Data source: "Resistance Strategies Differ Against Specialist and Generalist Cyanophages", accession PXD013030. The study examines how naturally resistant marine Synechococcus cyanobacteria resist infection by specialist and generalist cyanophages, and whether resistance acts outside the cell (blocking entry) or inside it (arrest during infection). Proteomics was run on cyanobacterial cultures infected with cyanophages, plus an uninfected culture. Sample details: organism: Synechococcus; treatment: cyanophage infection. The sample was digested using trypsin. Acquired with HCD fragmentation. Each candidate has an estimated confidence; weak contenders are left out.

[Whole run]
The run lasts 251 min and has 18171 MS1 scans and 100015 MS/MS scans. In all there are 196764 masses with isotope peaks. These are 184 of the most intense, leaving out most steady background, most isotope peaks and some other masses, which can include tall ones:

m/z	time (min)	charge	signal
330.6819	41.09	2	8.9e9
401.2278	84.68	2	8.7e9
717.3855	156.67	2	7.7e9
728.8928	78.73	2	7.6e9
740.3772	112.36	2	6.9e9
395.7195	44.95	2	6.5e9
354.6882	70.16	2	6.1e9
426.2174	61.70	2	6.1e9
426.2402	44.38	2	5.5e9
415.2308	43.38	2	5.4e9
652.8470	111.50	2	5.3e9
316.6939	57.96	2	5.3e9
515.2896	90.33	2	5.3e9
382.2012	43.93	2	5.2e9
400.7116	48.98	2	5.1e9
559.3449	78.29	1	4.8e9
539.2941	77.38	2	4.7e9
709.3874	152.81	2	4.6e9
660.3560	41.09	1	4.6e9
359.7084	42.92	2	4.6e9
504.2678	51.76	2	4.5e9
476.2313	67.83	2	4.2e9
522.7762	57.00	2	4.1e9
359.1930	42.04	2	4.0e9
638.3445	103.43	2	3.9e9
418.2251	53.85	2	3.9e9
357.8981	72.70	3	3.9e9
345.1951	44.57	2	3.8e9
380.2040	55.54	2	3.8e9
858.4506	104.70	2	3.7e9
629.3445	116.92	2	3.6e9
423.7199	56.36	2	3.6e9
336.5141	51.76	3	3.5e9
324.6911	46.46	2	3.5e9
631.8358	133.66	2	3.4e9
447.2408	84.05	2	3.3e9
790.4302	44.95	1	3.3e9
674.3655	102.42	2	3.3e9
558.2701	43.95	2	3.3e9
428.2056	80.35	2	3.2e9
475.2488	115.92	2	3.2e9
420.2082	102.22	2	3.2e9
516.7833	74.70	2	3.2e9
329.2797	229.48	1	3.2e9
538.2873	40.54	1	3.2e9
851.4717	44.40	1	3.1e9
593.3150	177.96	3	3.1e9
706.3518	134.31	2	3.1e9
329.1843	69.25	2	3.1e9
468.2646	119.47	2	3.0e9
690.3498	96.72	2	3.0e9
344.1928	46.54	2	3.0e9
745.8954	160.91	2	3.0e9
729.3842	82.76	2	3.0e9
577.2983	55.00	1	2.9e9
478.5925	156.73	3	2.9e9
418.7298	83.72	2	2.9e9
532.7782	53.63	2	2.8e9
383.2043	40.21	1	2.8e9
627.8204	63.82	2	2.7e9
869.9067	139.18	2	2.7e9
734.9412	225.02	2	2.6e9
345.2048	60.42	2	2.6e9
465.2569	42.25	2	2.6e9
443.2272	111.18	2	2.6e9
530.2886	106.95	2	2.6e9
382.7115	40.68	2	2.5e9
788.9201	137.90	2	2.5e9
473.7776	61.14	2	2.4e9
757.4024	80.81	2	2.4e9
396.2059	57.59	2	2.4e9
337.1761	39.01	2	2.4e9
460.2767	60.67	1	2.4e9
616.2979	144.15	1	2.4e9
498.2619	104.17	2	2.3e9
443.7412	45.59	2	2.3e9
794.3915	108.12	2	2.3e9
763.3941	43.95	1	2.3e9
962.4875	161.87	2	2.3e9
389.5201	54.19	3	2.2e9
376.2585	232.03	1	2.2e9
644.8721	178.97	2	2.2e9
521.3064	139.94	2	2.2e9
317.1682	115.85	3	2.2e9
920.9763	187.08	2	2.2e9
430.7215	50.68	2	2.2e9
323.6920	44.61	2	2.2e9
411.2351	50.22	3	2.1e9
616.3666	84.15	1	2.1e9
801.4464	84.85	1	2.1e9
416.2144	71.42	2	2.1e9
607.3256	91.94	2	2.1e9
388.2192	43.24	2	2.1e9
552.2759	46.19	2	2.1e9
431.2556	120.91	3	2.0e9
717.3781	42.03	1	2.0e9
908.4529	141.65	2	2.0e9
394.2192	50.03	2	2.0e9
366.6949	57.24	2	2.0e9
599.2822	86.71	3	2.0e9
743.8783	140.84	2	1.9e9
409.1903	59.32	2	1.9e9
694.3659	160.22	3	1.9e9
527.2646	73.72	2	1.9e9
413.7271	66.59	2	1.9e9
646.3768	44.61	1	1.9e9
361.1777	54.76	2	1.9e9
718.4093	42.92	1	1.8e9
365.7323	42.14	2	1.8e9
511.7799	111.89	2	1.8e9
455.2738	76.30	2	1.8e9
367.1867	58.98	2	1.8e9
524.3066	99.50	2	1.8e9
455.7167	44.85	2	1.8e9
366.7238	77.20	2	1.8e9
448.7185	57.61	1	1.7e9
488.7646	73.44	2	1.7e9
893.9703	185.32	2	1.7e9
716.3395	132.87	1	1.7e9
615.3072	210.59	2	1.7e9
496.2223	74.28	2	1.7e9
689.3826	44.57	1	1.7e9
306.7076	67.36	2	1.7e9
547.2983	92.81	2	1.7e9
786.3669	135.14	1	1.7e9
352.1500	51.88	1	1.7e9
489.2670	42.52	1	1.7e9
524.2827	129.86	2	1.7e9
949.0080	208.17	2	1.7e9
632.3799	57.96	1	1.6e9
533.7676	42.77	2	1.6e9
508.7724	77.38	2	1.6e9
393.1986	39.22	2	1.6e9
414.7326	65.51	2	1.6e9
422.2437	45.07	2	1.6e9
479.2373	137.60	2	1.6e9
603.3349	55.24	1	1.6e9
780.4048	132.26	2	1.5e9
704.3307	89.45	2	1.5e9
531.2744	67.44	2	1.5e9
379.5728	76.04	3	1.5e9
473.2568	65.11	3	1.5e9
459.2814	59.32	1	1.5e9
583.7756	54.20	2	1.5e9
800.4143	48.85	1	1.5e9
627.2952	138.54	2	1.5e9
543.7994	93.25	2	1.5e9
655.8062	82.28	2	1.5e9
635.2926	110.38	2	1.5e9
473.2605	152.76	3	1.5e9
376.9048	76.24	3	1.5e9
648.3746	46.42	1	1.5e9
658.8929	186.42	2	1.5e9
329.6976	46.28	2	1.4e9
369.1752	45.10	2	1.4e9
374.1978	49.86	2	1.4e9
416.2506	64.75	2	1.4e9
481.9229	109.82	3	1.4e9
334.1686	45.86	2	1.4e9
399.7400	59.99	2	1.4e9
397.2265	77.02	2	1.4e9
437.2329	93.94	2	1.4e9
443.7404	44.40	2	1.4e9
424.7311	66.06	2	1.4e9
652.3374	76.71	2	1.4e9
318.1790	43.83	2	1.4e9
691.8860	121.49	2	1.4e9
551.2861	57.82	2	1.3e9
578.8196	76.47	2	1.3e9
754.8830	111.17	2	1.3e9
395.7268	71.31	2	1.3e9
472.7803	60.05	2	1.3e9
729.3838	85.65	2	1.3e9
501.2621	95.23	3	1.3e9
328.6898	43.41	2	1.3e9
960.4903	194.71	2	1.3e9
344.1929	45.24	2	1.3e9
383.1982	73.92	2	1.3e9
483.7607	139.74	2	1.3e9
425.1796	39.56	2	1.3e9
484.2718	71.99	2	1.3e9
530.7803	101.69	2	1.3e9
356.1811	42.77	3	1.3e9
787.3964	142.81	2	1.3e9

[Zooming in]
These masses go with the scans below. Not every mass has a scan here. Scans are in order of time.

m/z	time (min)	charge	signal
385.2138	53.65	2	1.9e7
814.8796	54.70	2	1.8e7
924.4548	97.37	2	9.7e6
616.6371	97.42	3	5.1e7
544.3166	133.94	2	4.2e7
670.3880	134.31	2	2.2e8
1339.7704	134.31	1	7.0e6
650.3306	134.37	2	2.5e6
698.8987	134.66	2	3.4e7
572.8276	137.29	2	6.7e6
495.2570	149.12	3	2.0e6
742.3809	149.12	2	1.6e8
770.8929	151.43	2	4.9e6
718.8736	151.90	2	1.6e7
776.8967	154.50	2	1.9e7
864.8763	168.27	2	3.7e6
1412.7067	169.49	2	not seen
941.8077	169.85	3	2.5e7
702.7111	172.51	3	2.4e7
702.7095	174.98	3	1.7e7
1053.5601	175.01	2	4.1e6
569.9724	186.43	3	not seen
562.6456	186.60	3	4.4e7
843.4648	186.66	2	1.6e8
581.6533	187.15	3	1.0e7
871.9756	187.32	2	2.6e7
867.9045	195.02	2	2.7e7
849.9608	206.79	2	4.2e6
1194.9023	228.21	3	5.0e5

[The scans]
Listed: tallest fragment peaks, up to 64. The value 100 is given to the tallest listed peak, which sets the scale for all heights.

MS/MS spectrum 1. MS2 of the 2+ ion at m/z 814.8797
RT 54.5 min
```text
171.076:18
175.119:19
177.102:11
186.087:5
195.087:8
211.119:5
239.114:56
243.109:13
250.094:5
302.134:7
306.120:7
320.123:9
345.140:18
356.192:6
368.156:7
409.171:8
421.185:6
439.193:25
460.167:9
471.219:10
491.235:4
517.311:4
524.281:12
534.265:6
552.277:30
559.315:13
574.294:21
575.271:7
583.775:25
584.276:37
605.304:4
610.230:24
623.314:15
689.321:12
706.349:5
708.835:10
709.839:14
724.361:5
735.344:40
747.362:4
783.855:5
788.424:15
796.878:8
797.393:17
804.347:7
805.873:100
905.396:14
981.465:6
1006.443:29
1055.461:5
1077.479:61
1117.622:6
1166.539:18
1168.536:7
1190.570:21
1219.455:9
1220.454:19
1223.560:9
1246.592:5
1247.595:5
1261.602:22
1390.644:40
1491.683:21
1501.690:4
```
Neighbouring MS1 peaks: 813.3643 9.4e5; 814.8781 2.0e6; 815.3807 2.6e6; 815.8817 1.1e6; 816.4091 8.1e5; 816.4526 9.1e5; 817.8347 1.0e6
Assignments:
175.119,y1
574.294,y5
689.321,y6
804.347,y7
905.396,y8
1006.443,y9
1077.479,y10
1190.570,y11
1261.602,y12
1390.644,y13
1491.683,y14
239.114,b2
368.156,b3
439.193,b4
552.277,b5
623.314,b6
724.361,b7
1055.461,b10
421.185,b4-H2O
534.265,b5-H2O
605.304,b6-H2O
706.349,b7-H2O
211.119,a2
524.281,a5
805.873,p-H2O^2+
302.134,TEA internal
460.167,TDDQ internal
Proposed sequence: HTEAIATTDDQAAER
ID confidence: 99%

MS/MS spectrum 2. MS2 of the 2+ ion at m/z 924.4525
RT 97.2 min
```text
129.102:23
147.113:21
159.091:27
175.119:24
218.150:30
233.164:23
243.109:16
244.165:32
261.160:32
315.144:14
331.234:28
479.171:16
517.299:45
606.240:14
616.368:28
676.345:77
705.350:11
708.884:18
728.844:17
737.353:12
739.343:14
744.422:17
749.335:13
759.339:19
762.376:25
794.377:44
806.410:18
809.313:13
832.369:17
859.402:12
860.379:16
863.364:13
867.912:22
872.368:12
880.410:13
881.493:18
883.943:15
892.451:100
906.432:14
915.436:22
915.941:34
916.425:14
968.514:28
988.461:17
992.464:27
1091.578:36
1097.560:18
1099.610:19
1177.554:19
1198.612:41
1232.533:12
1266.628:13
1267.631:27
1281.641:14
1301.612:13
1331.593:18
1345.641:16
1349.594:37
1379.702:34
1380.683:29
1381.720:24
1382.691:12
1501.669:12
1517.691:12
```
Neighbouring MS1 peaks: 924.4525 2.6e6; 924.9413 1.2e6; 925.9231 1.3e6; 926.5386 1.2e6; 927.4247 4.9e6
Assignments:
147.113,y1
218.150,y2
331.234,y3
517.299,y5
616.368,y6
744.422,y7
881.493,y8
968.514,y9
1097.560,y10
1198.612,y11
1345.641,y12
737.353,y13^2+
794.377,y14^2+
867.912,y15^2+
261.160,b2
1232.533,b10
1331.593,b11
1517.691,b13
759.339,b13^2+
129.102,y1-H2O
1281.641,y12-CH4SO
728.844,y13-NH3^2+
762.376,y14-CH4SO^2+
859.402,y15-NH3^2+
863.364,b7-NH3
233.164,a2
892.451,p-CH4SO^2+
915.436,p-H2O^2+
915.941,p-NH3^2+
Proposed sequence: IFNQM(ox)TESHQVGELAK
ID confidence: 99%

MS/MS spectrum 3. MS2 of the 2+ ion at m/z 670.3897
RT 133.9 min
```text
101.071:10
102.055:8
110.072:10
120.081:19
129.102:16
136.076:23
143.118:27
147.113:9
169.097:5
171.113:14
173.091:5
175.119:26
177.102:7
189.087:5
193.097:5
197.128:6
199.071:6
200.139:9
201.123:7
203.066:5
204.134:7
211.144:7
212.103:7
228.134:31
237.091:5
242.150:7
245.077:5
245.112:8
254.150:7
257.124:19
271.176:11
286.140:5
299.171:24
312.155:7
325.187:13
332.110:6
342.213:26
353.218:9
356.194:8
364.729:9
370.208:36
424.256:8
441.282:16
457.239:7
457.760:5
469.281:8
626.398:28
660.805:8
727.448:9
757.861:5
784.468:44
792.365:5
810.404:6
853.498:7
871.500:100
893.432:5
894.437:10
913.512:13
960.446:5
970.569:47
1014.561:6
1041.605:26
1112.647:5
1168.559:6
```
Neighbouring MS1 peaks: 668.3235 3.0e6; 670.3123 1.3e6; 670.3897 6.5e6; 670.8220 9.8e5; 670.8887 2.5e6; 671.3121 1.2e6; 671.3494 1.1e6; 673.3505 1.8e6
Assignments:
175.119,y1
626.398,y6
727.448,y7
784.468,y8
871.500,y9
970.569,y10
1041.605,y11
1112.647,y12
228.134,b3
299.171,b4
370.208,b5
469.281,b6
271.176,y2-NH3
342.213,y3-NH3
200.139,a3
441.282,a6
143.118,GI-CO internal
171.113,GI internal
197.128,PV internal
242.150,GIA internal
Proposed sequence: GGIAAVSGTPVAALR
ID confidence: 99%

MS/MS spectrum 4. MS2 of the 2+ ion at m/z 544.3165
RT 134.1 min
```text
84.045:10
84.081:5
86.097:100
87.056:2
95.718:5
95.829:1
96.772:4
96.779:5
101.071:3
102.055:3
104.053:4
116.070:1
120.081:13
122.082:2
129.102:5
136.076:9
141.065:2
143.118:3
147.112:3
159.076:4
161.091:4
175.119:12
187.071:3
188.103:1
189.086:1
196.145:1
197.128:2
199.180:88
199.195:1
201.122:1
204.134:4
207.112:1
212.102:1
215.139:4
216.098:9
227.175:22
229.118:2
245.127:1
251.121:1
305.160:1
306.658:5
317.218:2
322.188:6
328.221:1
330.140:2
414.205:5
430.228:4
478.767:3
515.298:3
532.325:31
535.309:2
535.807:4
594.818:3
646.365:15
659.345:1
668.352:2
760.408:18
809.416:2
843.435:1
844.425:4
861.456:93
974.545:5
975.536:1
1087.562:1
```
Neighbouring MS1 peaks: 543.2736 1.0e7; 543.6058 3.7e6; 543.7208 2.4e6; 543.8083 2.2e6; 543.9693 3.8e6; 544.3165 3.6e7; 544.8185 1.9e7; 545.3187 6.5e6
Assignments:
175.119,y1
322.188,y2
532.325,y4
646.365,y5
760.408,y6
861.456,y7
974.545,y8
227.175,b2
328.221,b3
305.160,y2-NH3
515.298,y4-NH3
844.425,y7-NH3
478.767,y8-H2O^2+
199.180,a2
535.309,p-H2O^2+
535.807,p-NH3^2+
188.103,TN-CO internal
197.128,IT-H2O internal
212.102,NP internal
215.139,IT internal
216.098,TN internal
330.140,TNN internal
86.097,immonium L/I
87.056,immonium N
120.081,immonium F
Proposed sequence: LITNNPIFR
ID confidence: 99%

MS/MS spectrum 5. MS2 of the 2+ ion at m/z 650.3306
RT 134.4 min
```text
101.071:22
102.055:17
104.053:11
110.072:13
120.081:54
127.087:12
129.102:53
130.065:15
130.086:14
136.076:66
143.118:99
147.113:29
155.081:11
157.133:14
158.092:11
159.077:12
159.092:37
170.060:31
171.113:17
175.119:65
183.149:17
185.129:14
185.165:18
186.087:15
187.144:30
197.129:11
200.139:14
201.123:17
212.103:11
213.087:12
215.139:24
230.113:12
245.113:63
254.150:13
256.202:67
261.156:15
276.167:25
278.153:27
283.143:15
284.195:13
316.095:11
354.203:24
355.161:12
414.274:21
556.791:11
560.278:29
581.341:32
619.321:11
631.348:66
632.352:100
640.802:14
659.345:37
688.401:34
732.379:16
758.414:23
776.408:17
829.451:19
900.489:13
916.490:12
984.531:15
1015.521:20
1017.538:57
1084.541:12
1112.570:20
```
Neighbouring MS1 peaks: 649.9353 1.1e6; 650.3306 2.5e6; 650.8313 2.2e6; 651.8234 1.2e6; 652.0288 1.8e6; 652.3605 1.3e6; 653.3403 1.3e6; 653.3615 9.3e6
Assignments:
175.119,y1
560.278,y6
659.345,y7
758.414,y8
829.451,y9
900.489,y10
1015.521,y11
1112.570,y12
556.791,y12^2+
158.092,y1-NH3
159.092,immonium W
Proposed sequence: WPDAAVVAAGADR at M+1
ID confidence: 99%

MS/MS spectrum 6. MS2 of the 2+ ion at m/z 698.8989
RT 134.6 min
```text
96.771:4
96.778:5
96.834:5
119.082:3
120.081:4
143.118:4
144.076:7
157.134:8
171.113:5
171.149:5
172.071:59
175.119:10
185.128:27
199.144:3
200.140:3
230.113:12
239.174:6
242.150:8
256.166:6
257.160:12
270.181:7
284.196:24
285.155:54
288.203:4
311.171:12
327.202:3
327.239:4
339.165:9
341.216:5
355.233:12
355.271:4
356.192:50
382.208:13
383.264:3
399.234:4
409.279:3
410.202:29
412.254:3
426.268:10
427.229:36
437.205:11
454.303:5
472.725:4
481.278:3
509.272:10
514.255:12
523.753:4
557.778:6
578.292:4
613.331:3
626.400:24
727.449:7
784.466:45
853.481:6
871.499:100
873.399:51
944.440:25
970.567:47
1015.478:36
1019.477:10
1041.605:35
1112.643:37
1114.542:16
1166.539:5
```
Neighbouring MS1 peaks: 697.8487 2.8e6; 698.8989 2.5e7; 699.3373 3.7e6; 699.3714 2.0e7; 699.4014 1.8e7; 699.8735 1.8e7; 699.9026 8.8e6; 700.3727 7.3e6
Relative to scan 3, this peptide measures about 57.02 Da heavier. Shared peaks include scan 3's y1, y6, y7, y8, y9, y10, y11 and y12. Moved by the same mass: scan 3's b3 to 285.155, b4 to 356.192, b5 to 427.229.
Assignments:
175.119,y1
288.203,y2
626.400,y6
727.449,y7
784.466,y8
871.499,y9
970.567,y10
1041.605,y11
1112.643,y12
172.071,b2
285.155,b3
356.192,b4
427.229,b5
613.331,b7
853.481,y9-H2O
144.076,a2
257.160,a3
399.234,a5
143.118,GI-CO internal
157.134,IA-CO internal
171.113,GI internal
185.128,IA internal
242.150,GIA internal
256.166,IAA internal
355.233,IAAV internal
Proposed sequence: (cam)-GGIAAVSGTPVAALR
ID confidence: 65%
Not ruled out: another sequence or form - 35%

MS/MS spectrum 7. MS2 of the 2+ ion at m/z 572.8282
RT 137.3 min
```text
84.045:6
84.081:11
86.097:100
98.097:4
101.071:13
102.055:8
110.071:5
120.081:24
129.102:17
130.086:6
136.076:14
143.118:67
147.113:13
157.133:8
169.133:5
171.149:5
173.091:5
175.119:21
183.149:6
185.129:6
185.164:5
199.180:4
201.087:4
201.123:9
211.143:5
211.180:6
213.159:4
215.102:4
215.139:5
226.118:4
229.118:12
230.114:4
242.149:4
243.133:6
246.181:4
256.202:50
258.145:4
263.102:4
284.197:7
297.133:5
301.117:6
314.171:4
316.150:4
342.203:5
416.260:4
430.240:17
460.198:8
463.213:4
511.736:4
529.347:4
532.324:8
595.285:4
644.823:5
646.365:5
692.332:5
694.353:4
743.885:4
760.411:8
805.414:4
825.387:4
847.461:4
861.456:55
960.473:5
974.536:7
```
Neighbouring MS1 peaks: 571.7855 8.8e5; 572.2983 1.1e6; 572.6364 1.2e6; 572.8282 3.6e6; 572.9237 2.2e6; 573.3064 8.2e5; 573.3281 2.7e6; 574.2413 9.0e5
Against scan 4, the neutral mass is about 57.02 Da heavier. Shared peaks include that scan's y1, y4, y5, y6, y7 and y8. Shifted by that mass: scan 4's b2 to 284.197.
Assignments:
175.119,y1
532.324,y4
646.365,y5
760.411,y6
861.456,y7
974.536,y8
284.197,b2
143.118,a1
256.202,a2
183.149,PI-CO internal
211.143,PI internal
215.139,IT internal
86.097,immonium L/I
120.081,immonium F
Proposed sequence: (cam)-LITNNPIFR
ID confidence: 85%
Not ruled out: another sequence or form - 15%

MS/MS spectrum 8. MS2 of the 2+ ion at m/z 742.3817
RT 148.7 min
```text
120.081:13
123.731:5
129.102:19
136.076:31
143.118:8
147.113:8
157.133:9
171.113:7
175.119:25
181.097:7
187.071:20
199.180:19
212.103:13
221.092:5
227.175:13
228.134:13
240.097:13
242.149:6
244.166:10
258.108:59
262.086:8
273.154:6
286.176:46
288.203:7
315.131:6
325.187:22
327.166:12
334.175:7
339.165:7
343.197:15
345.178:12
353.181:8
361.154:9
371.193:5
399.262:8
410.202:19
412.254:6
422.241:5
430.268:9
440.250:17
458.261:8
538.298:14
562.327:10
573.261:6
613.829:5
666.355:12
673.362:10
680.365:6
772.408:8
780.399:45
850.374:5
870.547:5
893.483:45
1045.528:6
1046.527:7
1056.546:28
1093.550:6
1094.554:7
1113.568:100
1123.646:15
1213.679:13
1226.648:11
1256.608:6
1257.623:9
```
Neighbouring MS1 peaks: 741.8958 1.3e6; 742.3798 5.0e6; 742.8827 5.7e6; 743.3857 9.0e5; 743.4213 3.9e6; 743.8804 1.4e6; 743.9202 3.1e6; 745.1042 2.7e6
Assignments:
175.119,y1
288.203,y2
538.298,y4
666.355,y5
780.399,y6
893.483,y7
1056.546,y8
1113.568,y9
1226.648,y10
613.829,y10^2+
187.071,b2
258.108,b3
371.193,b4
240.097,b3-H2O
353.181,b4-H2O
410.202,b5-H2O
573.261,b6-H2O
343.197,a4
143.118,IG-CO internal
171.113,IG internal
221.092,GY internal
228.134,LN internal
242.149,GAI internal
334.175,IGY internal
136.076,immonium Y
Proposed sequence: EGAIGYLNQSYIR
ID confidence: 99%

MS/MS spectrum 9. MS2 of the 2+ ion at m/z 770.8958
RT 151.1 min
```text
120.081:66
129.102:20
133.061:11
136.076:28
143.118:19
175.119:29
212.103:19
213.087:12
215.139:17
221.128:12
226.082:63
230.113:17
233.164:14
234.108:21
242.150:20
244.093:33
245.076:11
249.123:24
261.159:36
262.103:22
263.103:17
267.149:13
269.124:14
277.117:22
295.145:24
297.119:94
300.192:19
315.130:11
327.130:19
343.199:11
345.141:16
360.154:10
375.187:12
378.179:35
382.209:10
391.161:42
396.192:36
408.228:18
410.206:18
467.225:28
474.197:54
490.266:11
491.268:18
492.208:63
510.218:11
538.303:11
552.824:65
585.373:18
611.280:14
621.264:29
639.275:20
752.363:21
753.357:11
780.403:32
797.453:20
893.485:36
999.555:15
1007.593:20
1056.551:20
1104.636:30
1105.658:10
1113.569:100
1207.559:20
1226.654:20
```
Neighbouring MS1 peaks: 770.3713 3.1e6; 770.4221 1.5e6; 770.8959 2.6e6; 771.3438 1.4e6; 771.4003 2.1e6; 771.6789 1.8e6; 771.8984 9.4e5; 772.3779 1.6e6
Against scan 8, the neutral mass is about 57.03 Da heavier. The peaks in common include that scan's y1, y4, y6, y7, y8, y9 and y10. Shifted by that mass: scan 8's b2 to 244.093, b3 to 315.130.
Assignments:
175.119,y1
538.303,y4
780.403,y6
893.485,y7
1056.551,y8
1113.569,y9
1226.654,y10
244.093,b2
315.130,b3
226.082,b2-H2O
297.119,b3-H2O
410.206,b4-H2O
467.225,b5-H2O
242.150,GAI internal
136.076,immonium Y
Proposed sequence: E(cam)GAIGYLNQSYIR
ID confidence: 50%
Not ruled out: (cam)-EGAIGYLNQSYIR - 5%; another sequence or form - 45%
The site of the modification is ambiguous.

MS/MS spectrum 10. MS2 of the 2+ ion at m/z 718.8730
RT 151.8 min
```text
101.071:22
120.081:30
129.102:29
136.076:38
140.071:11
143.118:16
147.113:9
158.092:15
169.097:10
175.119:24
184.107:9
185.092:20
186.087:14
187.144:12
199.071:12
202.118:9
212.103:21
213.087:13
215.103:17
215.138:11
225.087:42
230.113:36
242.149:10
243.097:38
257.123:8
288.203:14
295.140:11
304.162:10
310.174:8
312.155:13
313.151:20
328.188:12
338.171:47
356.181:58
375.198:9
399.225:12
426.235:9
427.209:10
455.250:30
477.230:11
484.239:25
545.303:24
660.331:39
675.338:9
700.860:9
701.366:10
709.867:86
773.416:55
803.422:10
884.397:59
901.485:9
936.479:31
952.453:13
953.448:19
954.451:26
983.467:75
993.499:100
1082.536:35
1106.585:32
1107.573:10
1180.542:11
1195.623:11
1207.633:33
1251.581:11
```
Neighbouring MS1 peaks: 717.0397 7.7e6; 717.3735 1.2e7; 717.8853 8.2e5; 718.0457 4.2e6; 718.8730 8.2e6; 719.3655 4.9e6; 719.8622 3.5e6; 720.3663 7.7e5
Assignments:
304.162,y2
545.303,y4
660.331,y5
773.416,y6
936.479,y7
993.499,y8
1106.585,y9
1207.633,y10
230.113,b2
212.103,b2-H2O
213.087,b2-NH3
313.151,b3-H2O
426.235,b4-H2O
484.239,b5-NH3
101.071,a1
202.118,a2
709.867,p-H2O^2+
187.144,TL-CO internal
215.138,TL internal
242.149,QL internal
136.076,immonium Y
Proposed sequence: QTTLGYIDQLRE
ID confidence: 99%

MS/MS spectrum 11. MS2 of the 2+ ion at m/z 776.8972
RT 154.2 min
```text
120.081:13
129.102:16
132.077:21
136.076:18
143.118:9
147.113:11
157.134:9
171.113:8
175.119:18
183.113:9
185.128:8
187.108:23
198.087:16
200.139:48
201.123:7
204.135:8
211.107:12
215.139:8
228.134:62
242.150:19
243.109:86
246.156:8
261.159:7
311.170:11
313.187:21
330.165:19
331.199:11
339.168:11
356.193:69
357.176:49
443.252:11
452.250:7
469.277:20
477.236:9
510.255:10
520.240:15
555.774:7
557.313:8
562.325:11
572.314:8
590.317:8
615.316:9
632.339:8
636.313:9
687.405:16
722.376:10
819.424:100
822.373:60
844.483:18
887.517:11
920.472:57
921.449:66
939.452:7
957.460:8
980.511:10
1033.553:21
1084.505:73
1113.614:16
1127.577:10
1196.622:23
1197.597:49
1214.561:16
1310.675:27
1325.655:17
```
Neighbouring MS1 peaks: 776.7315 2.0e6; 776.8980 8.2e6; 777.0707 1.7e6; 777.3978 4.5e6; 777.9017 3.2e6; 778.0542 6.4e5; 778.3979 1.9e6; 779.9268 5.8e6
Assignments:
147.113,y1
722.376,y6
819.424,y7
920.472,y8
1033.553,y9
1196.622,y10
1325.655,y11
228.134,b2
357.176,b3
520.240,b4
129.102,y1-H2O
211.107,b2-NH3
339.168,b3-H2O
615.316,b5-H2O
200.139,a2
510.255,PPISD internal
136.076,immonium Y
Proposed sequence: NLEYITPPISDYK
ID confidence: 99%

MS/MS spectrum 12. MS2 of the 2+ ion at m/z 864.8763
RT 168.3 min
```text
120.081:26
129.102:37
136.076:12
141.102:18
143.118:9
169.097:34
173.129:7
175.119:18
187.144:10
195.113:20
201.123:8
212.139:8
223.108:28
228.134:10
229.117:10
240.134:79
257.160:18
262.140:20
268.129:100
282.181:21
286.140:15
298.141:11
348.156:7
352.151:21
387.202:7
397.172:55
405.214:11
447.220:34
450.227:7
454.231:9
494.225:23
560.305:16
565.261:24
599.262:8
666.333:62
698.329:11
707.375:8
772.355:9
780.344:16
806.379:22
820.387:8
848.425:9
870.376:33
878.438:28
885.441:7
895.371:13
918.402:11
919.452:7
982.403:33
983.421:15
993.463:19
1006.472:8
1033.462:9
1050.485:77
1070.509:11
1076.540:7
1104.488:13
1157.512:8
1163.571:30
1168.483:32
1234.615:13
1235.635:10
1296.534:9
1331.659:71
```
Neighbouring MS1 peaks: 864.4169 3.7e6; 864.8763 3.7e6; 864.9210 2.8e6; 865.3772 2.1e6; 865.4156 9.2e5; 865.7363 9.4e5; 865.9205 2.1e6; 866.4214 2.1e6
Assignments:
175.119,y1
780.344,y6
895.371,y7
982.403,y8
1168.483,y9
1296.534,y10
229.117,b2
286.140,b3
918.402,y8-CH4SO
1104.488,y9-CH4SO
268.129,b3-H2O
201.123,a2
120.081,immonium F
Proposed sequence: LDGFQWSDGSWM(ox)QR
ID confidence: 99%

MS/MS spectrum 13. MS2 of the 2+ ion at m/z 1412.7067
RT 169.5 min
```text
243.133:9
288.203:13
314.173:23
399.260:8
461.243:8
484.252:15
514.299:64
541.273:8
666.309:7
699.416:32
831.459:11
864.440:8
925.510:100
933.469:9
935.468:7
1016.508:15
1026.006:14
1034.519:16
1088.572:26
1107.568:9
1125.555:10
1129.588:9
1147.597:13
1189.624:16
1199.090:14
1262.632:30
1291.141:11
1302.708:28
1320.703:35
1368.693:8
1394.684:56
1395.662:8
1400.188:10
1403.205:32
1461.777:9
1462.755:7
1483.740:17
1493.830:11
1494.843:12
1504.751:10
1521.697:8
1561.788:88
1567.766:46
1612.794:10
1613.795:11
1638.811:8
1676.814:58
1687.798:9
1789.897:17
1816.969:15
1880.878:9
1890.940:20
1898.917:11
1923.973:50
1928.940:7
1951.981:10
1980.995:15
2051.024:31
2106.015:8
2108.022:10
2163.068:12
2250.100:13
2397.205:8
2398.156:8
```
Assignments:
288.203,y2
514.299,y4
699.416,y6
925.510,y8
1088.572,y9
1189.624,y10
1302.708,y11
1504.751,y13
1561.788,y14
1676.814,y15
1789.897,y16
1890.940,y17
2106.015,y19
2163.068,y20
2250.100,y21
1125.555,y21^2+
1199.090,y22^2+
1291.141,y24^2+
243.133,b2
314.173,b3
933.469,b9
1034.519,b10
1147.597,b11
1262.632,b12
1521.697,b15
1898.917,b18
1016.508,b10-H2O
1129.588,b11-H2O
1880.878,b18-H2O
1403.205,p-H2O^2+
461.243,EAIF internal
Proposed sequence: IEAIFSGSQTLN(deam)GSDLTYPEGKPELR at M+1
ID confidence: 90%

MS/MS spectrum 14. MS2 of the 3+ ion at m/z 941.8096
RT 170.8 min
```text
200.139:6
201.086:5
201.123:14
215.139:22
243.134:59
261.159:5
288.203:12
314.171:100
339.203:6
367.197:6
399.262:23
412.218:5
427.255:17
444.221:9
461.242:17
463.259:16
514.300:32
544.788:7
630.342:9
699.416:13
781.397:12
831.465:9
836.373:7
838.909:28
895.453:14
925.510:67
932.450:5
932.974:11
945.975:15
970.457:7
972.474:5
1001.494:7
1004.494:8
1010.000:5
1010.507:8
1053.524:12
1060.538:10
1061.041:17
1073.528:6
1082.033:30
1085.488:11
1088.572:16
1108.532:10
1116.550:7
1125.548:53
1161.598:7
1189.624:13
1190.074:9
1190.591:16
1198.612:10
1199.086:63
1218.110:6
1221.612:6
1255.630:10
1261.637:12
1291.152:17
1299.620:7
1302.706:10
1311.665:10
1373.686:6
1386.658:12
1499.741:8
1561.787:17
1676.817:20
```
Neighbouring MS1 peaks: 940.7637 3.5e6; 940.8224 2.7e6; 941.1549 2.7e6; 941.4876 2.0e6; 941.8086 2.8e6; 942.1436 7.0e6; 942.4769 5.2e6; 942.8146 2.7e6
Assignments:
288.203,y2
514.300,y4
699.416,y6
925.510,y8
463.259,y8^2+
1088.572,y9
544.788,y9^2+
1189.624,y10
1302.706,y11
1561.787,y14
781.397,y14^2+
1676.817,y15
838.909,y15^2+
895.453,y16^2+
945.975,y17^2+
1010.000,y18^2+
1053.524,y19^2+
1082.033,y20^2+
1125.548,y21^2+
1199.086,y22^2+
1255.630,y23^2+
1291.152,y24^2+
243.134,b2
314.171,b3
427.255,b4
1001.494,y18-NH3^2+
1073.528,y20-NH3^2+
1116.550,y21-H2O^2+
1190.074,y22-H2O^2+
215.139,a2
399.262,a4
201.086,EA internal
261.159,IF internal
412.218,PEGK internal
461.242,EAIF internal
1010.507,y18^2+ iso1
Proposed sequence: IEAIFSGSQTLN(deam)GSDLTYPEGKPELR
ID confidence: 99%

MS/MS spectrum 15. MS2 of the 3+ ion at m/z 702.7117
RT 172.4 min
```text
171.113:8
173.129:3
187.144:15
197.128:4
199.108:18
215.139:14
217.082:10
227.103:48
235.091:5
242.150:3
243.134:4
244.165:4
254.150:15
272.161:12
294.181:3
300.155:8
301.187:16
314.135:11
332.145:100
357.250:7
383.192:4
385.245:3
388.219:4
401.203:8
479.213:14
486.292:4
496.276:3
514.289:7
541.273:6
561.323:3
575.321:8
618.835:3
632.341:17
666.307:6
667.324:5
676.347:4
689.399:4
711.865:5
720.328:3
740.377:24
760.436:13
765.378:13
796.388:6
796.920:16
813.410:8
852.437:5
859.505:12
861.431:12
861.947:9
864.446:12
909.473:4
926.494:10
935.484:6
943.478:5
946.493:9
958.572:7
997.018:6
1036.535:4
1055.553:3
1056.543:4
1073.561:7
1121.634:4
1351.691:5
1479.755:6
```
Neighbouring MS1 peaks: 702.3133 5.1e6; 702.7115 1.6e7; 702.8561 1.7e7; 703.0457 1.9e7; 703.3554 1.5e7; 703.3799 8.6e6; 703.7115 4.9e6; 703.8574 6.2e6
Assignments: nothing assigned
Proposed sequence: no confident match

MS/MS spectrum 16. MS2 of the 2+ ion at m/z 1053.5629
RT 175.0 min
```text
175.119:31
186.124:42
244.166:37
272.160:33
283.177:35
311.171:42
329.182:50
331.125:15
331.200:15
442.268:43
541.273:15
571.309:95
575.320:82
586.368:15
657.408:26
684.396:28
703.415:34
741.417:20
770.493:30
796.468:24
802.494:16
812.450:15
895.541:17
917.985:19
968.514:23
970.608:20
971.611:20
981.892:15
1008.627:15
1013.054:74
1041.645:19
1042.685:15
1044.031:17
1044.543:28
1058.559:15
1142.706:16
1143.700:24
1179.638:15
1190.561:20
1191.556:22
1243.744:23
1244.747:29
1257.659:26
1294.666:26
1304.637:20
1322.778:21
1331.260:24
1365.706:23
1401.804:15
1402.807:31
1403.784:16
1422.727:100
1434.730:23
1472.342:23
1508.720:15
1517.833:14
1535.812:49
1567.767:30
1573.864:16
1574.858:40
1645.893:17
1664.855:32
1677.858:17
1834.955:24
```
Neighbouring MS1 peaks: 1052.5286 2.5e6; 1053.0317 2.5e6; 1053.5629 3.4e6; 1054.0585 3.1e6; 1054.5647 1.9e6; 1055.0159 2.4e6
Assignments:
244.166,y2
331.200,y3
575.320,y5
703.415,y6
1179.638,y10
1294.666,y11
1365.706,y12
1422.727,y13
1535.812,y14
1664.855,y15
1834.955,y17
917.985,y17^2+
968.514,y18^2+
272.160,b2
329.182,b3
442.268,b4
571.309,b5
684.396,b6
741.417,b7
812.450,b8
1304.637,b12
311.171,b3-H2O
1044.543,p-H2O^2+
Proposed sequence: (cam)-ITGLELGADDYVVKPFSPK
ID confidence: 90%

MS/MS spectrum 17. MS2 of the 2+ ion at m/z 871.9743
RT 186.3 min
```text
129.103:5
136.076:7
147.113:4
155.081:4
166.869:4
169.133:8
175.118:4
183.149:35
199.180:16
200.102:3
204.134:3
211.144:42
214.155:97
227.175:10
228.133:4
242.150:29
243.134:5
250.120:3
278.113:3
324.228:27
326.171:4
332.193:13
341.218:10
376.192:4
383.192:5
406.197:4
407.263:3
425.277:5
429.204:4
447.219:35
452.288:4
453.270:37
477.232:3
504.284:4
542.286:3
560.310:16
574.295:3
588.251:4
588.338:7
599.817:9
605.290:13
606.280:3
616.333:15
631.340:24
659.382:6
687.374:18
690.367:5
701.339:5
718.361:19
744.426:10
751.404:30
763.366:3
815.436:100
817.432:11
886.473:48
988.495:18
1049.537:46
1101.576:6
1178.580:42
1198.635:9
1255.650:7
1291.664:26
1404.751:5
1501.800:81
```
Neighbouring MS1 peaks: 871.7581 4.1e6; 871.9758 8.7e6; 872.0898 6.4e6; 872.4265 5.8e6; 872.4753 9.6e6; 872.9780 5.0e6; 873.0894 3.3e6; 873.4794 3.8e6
Assignments:
175.118,y1
376.192,y3
815.436,y7
886.473,y8
1049.537,y9
1178.580,y10
1291.664,y11
1404.751,y12
1501.800,y13
751.404,y13^2+
242.150,b2
452.288,b4
214.155,a2
183.149,IP-CO internal
199.180,LL-CO internal
211.144,IP internal
227.175,LL internal
243.134,LE internal
324.228,IPL internal
406.197,LEY internal
453.270,PLLE internal
477.232,LEYA internal
616.333,PLLEY internal
687.374,PLLEYA internal
136.076,immonium Y
Proposed sequence: (cam)-AIPLLEYAPITQNSR
ID confidence: 60%
Not ruled out: another sequence or form - 40%

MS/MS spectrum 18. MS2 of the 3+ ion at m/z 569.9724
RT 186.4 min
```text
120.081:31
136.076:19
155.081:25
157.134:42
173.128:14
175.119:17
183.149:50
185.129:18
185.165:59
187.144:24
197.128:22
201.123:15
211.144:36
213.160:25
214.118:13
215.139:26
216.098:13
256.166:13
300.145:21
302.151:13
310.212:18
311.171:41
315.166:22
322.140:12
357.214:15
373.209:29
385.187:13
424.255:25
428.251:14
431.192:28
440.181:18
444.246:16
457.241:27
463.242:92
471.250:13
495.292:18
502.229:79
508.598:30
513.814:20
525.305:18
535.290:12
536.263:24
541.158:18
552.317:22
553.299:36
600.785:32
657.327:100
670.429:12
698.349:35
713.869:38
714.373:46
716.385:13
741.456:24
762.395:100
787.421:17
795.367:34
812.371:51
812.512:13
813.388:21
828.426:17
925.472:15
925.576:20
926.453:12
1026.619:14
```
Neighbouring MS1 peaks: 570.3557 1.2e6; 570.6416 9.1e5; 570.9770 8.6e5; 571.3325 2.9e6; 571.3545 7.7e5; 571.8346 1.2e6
Assignments: nothing assigned
Proposed sequence: no peptide assigned

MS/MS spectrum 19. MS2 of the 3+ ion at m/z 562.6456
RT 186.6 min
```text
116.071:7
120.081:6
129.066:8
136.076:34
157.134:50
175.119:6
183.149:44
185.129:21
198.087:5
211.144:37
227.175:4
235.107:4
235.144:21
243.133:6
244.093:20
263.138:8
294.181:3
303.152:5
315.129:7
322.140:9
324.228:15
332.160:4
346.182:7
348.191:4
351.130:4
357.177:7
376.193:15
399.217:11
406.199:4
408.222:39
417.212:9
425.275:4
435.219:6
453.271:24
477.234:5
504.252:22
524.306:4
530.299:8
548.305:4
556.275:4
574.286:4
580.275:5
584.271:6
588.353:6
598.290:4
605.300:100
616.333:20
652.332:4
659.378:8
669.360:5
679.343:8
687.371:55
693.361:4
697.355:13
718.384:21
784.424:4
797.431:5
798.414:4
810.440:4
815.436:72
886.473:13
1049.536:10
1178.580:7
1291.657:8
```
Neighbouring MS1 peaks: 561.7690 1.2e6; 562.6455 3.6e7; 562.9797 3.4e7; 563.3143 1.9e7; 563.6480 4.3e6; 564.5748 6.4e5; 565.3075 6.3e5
Assignments:
175.119,y1
376.193,y3
504.252,y4
605.300,y5
303.152,y5^2+
718.384,y6
815.436,y7
408.222,y7^2+
886.473,y8
1049.536,y9
1178.580,y10
1291.657,y11
185.129,b2
797.431,y7-H2O
798.414,y7-NH3
399.217,y7-H2O^2+
157.134,a2
183.149,IP-CO internal
211.144,IP internal
227.175,LL internal
235.107,YA internal
243.133,LE internal
324.228,IPL internal
332.160,YAP internal
406.199,LEY internal
453.271,PLLE internal
477.234,LEYA internal
616.333,PLLEY internal
687.371,PLLEYA internal
136.076,immonium Y
Proposed sequence: AIPLLEYAPITQNSR
ID confidence: 99%

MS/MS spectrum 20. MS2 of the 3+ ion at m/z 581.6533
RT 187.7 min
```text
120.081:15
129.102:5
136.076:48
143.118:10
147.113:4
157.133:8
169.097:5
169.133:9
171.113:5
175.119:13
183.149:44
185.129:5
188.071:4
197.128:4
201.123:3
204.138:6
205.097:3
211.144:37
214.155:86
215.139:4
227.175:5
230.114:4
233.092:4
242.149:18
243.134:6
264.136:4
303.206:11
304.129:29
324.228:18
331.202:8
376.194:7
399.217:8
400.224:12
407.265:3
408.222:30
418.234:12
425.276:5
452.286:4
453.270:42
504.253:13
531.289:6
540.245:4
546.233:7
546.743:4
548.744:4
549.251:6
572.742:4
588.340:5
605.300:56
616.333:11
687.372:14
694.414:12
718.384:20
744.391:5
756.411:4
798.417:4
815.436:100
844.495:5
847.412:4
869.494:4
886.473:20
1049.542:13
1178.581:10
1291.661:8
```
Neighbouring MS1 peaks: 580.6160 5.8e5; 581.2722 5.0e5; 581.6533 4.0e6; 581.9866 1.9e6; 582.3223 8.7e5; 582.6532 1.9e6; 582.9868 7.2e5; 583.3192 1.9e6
Against scan 19, the neutral mass is about 57.02 Da heavier. The peaks in common include scan 19's y5, y6, y7, y7^2+, y8, y9, y10 and y11. Shifted by that mass: that scan's b2 to 242.149.
Assignments:
175.119,y1
376.194,y3
504.253,y4
605.300,y5
718.384,y6
815.436,y7
408.222,y7^2+
886.473,y8
1049.542,y9
1178.581,y10
1291.661,y11
242.149,b2
452.286,b4
694.414,b6
798.417,y7-NH3
399.217,y7-H2O^2+
214.155,a2
169.097,AP internal
183.149,IP-CO internal
197.128,IT-H2O internal
211.144,IP internal
215.139,IT internal
227.175,LL internal
230.114,TQ internal
243.134,LE internal
324.228,IPL internal
453.270,PLLE internal
616.333,PLLEY internal
687.372,PLLEYA internal
136.076,immonium Y
Proposed sequence: (cam)-AIPLLEYAPITQNSR
ID confidence: 65%
Not ruled out: another sequence or form - 35%

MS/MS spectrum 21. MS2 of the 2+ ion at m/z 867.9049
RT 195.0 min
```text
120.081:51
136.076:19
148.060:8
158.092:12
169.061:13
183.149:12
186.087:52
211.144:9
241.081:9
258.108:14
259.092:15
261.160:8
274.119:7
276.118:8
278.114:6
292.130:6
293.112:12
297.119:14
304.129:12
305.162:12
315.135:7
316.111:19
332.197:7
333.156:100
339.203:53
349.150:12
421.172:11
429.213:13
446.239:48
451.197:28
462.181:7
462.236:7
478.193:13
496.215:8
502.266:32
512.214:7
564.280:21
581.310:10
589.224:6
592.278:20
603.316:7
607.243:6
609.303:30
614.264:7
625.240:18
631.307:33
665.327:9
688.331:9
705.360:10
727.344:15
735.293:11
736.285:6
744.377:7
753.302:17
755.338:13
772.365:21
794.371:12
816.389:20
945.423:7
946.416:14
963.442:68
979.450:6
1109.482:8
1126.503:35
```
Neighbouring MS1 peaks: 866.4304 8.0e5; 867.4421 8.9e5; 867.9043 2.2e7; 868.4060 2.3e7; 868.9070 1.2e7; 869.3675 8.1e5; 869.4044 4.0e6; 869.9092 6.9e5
Assignments:
148.060,y1
276.118,y2
462.181,y4
625.240,y5
753.302,y6
963.442,y8
1126.503,y9
186.087,b2
333.156,b3
446.239,b4
609.303,b5
772.365,b6
258.108,y2-H2O
259.092,y2-NH3
316.111,y3-NH3
735.293,y6-H2O
736.285,y6-NH3
945.423,y8-H2O
946.416,y8-NH3
1109.482,y9-NH3
169.061,b2-NH3
429.213,b4-NH3
592.278,b5-NH3
755.338,b6-NH3
158.092,a2
305.162,a3
581.310,a5
183.149,PI-CO internal
211.144,PI internal
261.160,FL internal
292.130,QY internal
293.112,YE internal
332.197,AFL internal
339.203,PIQ internal
421.172,QYE internal
478.193,QYEG internal
502.266,YPIQ internal
631.307,PIQYE internal
688.331,PIQYEG internal
120.081,immonium F
136.076,immonium Y
Proposed sequence: NAFLYYPIQYEGQE
ID confidence: 99%

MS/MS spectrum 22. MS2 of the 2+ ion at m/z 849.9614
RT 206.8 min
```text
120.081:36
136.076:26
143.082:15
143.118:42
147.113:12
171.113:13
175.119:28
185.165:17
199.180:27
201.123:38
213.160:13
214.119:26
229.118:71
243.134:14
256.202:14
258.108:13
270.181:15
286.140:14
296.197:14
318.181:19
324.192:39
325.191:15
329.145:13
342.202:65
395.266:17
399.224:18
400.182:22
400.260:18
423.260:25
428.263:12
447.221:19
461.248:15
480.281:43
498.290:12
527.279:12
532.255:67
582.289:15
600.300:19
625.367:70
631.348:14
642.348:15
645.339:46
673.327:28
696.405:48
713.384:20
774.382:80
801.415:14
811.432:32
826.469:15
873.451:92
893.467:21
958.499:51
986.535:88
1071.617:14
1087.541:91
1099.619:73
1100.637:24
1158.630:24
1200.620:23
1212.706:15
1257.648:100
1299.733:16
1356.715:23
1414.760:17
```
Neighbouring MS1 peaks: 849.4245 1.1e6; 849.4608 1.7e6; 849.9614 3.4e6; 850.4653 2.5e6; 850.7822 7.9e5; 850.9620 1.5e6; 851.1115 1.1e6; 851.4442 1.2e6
Assignments:
175.119,y1
532.255,y4
645.339,y5
774.382,y6
873.451,y7
986.535,y8
1099.619,y9
1212.706,y10
1299.733,y11
1414.760,y12
143.082,b2
214.119,b3
400.182,b5
600.300,b7
713.384,b8
826.469,b9
582.289,b7-H2O
258.108,AAD internal
324.192,LVE-H2O internal
329.145,AAAD internal
342.202,LVE internal
Proposed sequence: AAAADSLLLVELPMER
ID confidence: 99%

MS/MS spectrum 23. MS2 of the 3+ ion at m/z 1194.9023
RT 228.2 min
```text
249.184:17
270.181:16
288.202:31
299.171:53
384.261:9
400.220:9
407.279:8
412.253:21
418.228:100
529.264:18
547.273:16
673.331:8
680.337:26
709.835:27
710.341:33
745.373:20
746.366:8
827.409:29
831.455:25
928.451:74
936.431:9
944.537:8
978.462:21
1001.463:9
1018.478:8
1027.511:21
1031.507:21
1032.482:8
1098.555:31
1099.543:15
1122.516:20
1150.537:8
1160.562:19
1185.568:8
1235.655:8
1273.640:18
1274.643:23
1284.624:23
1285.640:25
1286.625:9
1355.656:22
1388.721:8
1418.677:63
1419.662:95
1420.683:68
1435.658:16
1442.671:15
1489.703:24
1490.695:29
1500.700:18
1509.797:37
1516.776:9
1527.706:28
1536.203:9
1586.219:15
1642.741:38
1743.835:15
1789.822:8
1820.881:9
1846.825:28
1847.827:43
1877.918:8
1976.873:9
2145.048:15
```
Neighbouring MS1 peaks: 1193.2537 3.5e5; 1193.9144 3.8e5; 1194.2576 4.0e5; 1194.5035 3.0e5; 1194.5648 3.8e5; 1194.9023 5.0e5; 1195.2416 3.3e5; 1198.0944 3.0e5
Assignments:
418.228,y4
547.273,y5
936.431,y8
1122.516,y9
1418.677,y12
709.835,y12^2+
1489.703,y13
1442.671,y26^2+
1586.219,y29^2+
1642.741,y30^2+
299.171,b3
412.253,b4
1031.507,b10
1160.562,b11
1273.640,b12
400.220,y4-H2O
529.264,y5-H2O
384.261,a4
710.341,y12^2+ iso1
1274.643,b12 iso1
1490.695,y13 iso1
Proposed sequence: IGQITADGQFEILESTDGPVAPQAWNQFEPSSK with a sodium ion in place of a proton (+21.982 Da); the site is not settled
ID confidence: 40%
Not ruled out: another sequence or form - 60%

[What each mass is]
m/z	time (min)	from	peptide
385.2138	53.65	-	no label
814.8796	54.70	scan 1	HTEAIATTDDQAAER
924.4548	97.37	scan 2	IFNQM(ox)TESHQVGELAK
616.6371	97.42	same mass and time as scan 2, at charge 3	IFNQM(ox)TESHQVGELAK
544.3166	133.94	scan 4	LITNNPIFR
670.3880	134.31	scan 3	GGIAAVSGTPVAALR
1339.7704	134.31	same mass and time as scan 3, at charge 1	GGIAAVSGTPVAALR
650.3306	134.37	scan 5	WPDAAVVAAGADR at M+1
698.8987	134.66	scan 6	(cam)-GGIAAVSGTPVAALR (uncertain)
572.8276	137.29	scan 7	(cam)-LITNNPIFR
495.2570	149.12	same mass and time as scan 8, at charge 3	EGAIGYLNQSYIR
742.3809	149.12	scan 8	EGAIGYLNQSYIR
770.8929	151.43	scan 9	E(cam)GAIGYLNQSYIR (uncertain)
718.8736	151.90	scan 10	QTTLGYIDQLRE
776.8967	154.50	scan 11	NLEYITPPISDYK
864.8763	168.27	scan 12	LDGFQWSDGSWM(ox)QR
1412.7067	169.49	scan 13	IEAIFSGSQTLN(deam)GSDLTYPEGKPELR at M+1
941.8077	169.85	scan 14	IEAIFSGSQTLN(deam)GSDLTYPEGKPELR
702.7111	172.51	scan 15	no label
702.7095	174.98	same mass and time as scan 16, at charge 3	(cam)-ITGLELGADDYVVKPFSPK
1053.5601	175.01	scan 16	(cam)-ITGLELGADDYVVKPFSPK
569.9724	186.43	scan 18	no label
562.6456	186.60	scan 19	AIPLLEYAPITQNSR
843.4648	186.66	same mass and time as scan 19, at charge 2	AIPLLEYAPITQNSR
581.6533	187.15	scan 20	(cam)-AIPLLEYAPITQNSR (uncertain)
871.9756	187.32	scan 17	(cam)-AIPLLEYAPITQNSR (uncertain)
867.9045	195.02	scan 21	NAFLYYPIQYEGQE
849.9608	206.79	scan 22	AAAADSLLLVELPMER
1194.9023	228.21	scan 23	IGQITADGQFEILESTDGPVAPQAWNQFEPSSK with a sodium ion in place of a proton (+21.982 Da); the site is not settled (only a guess)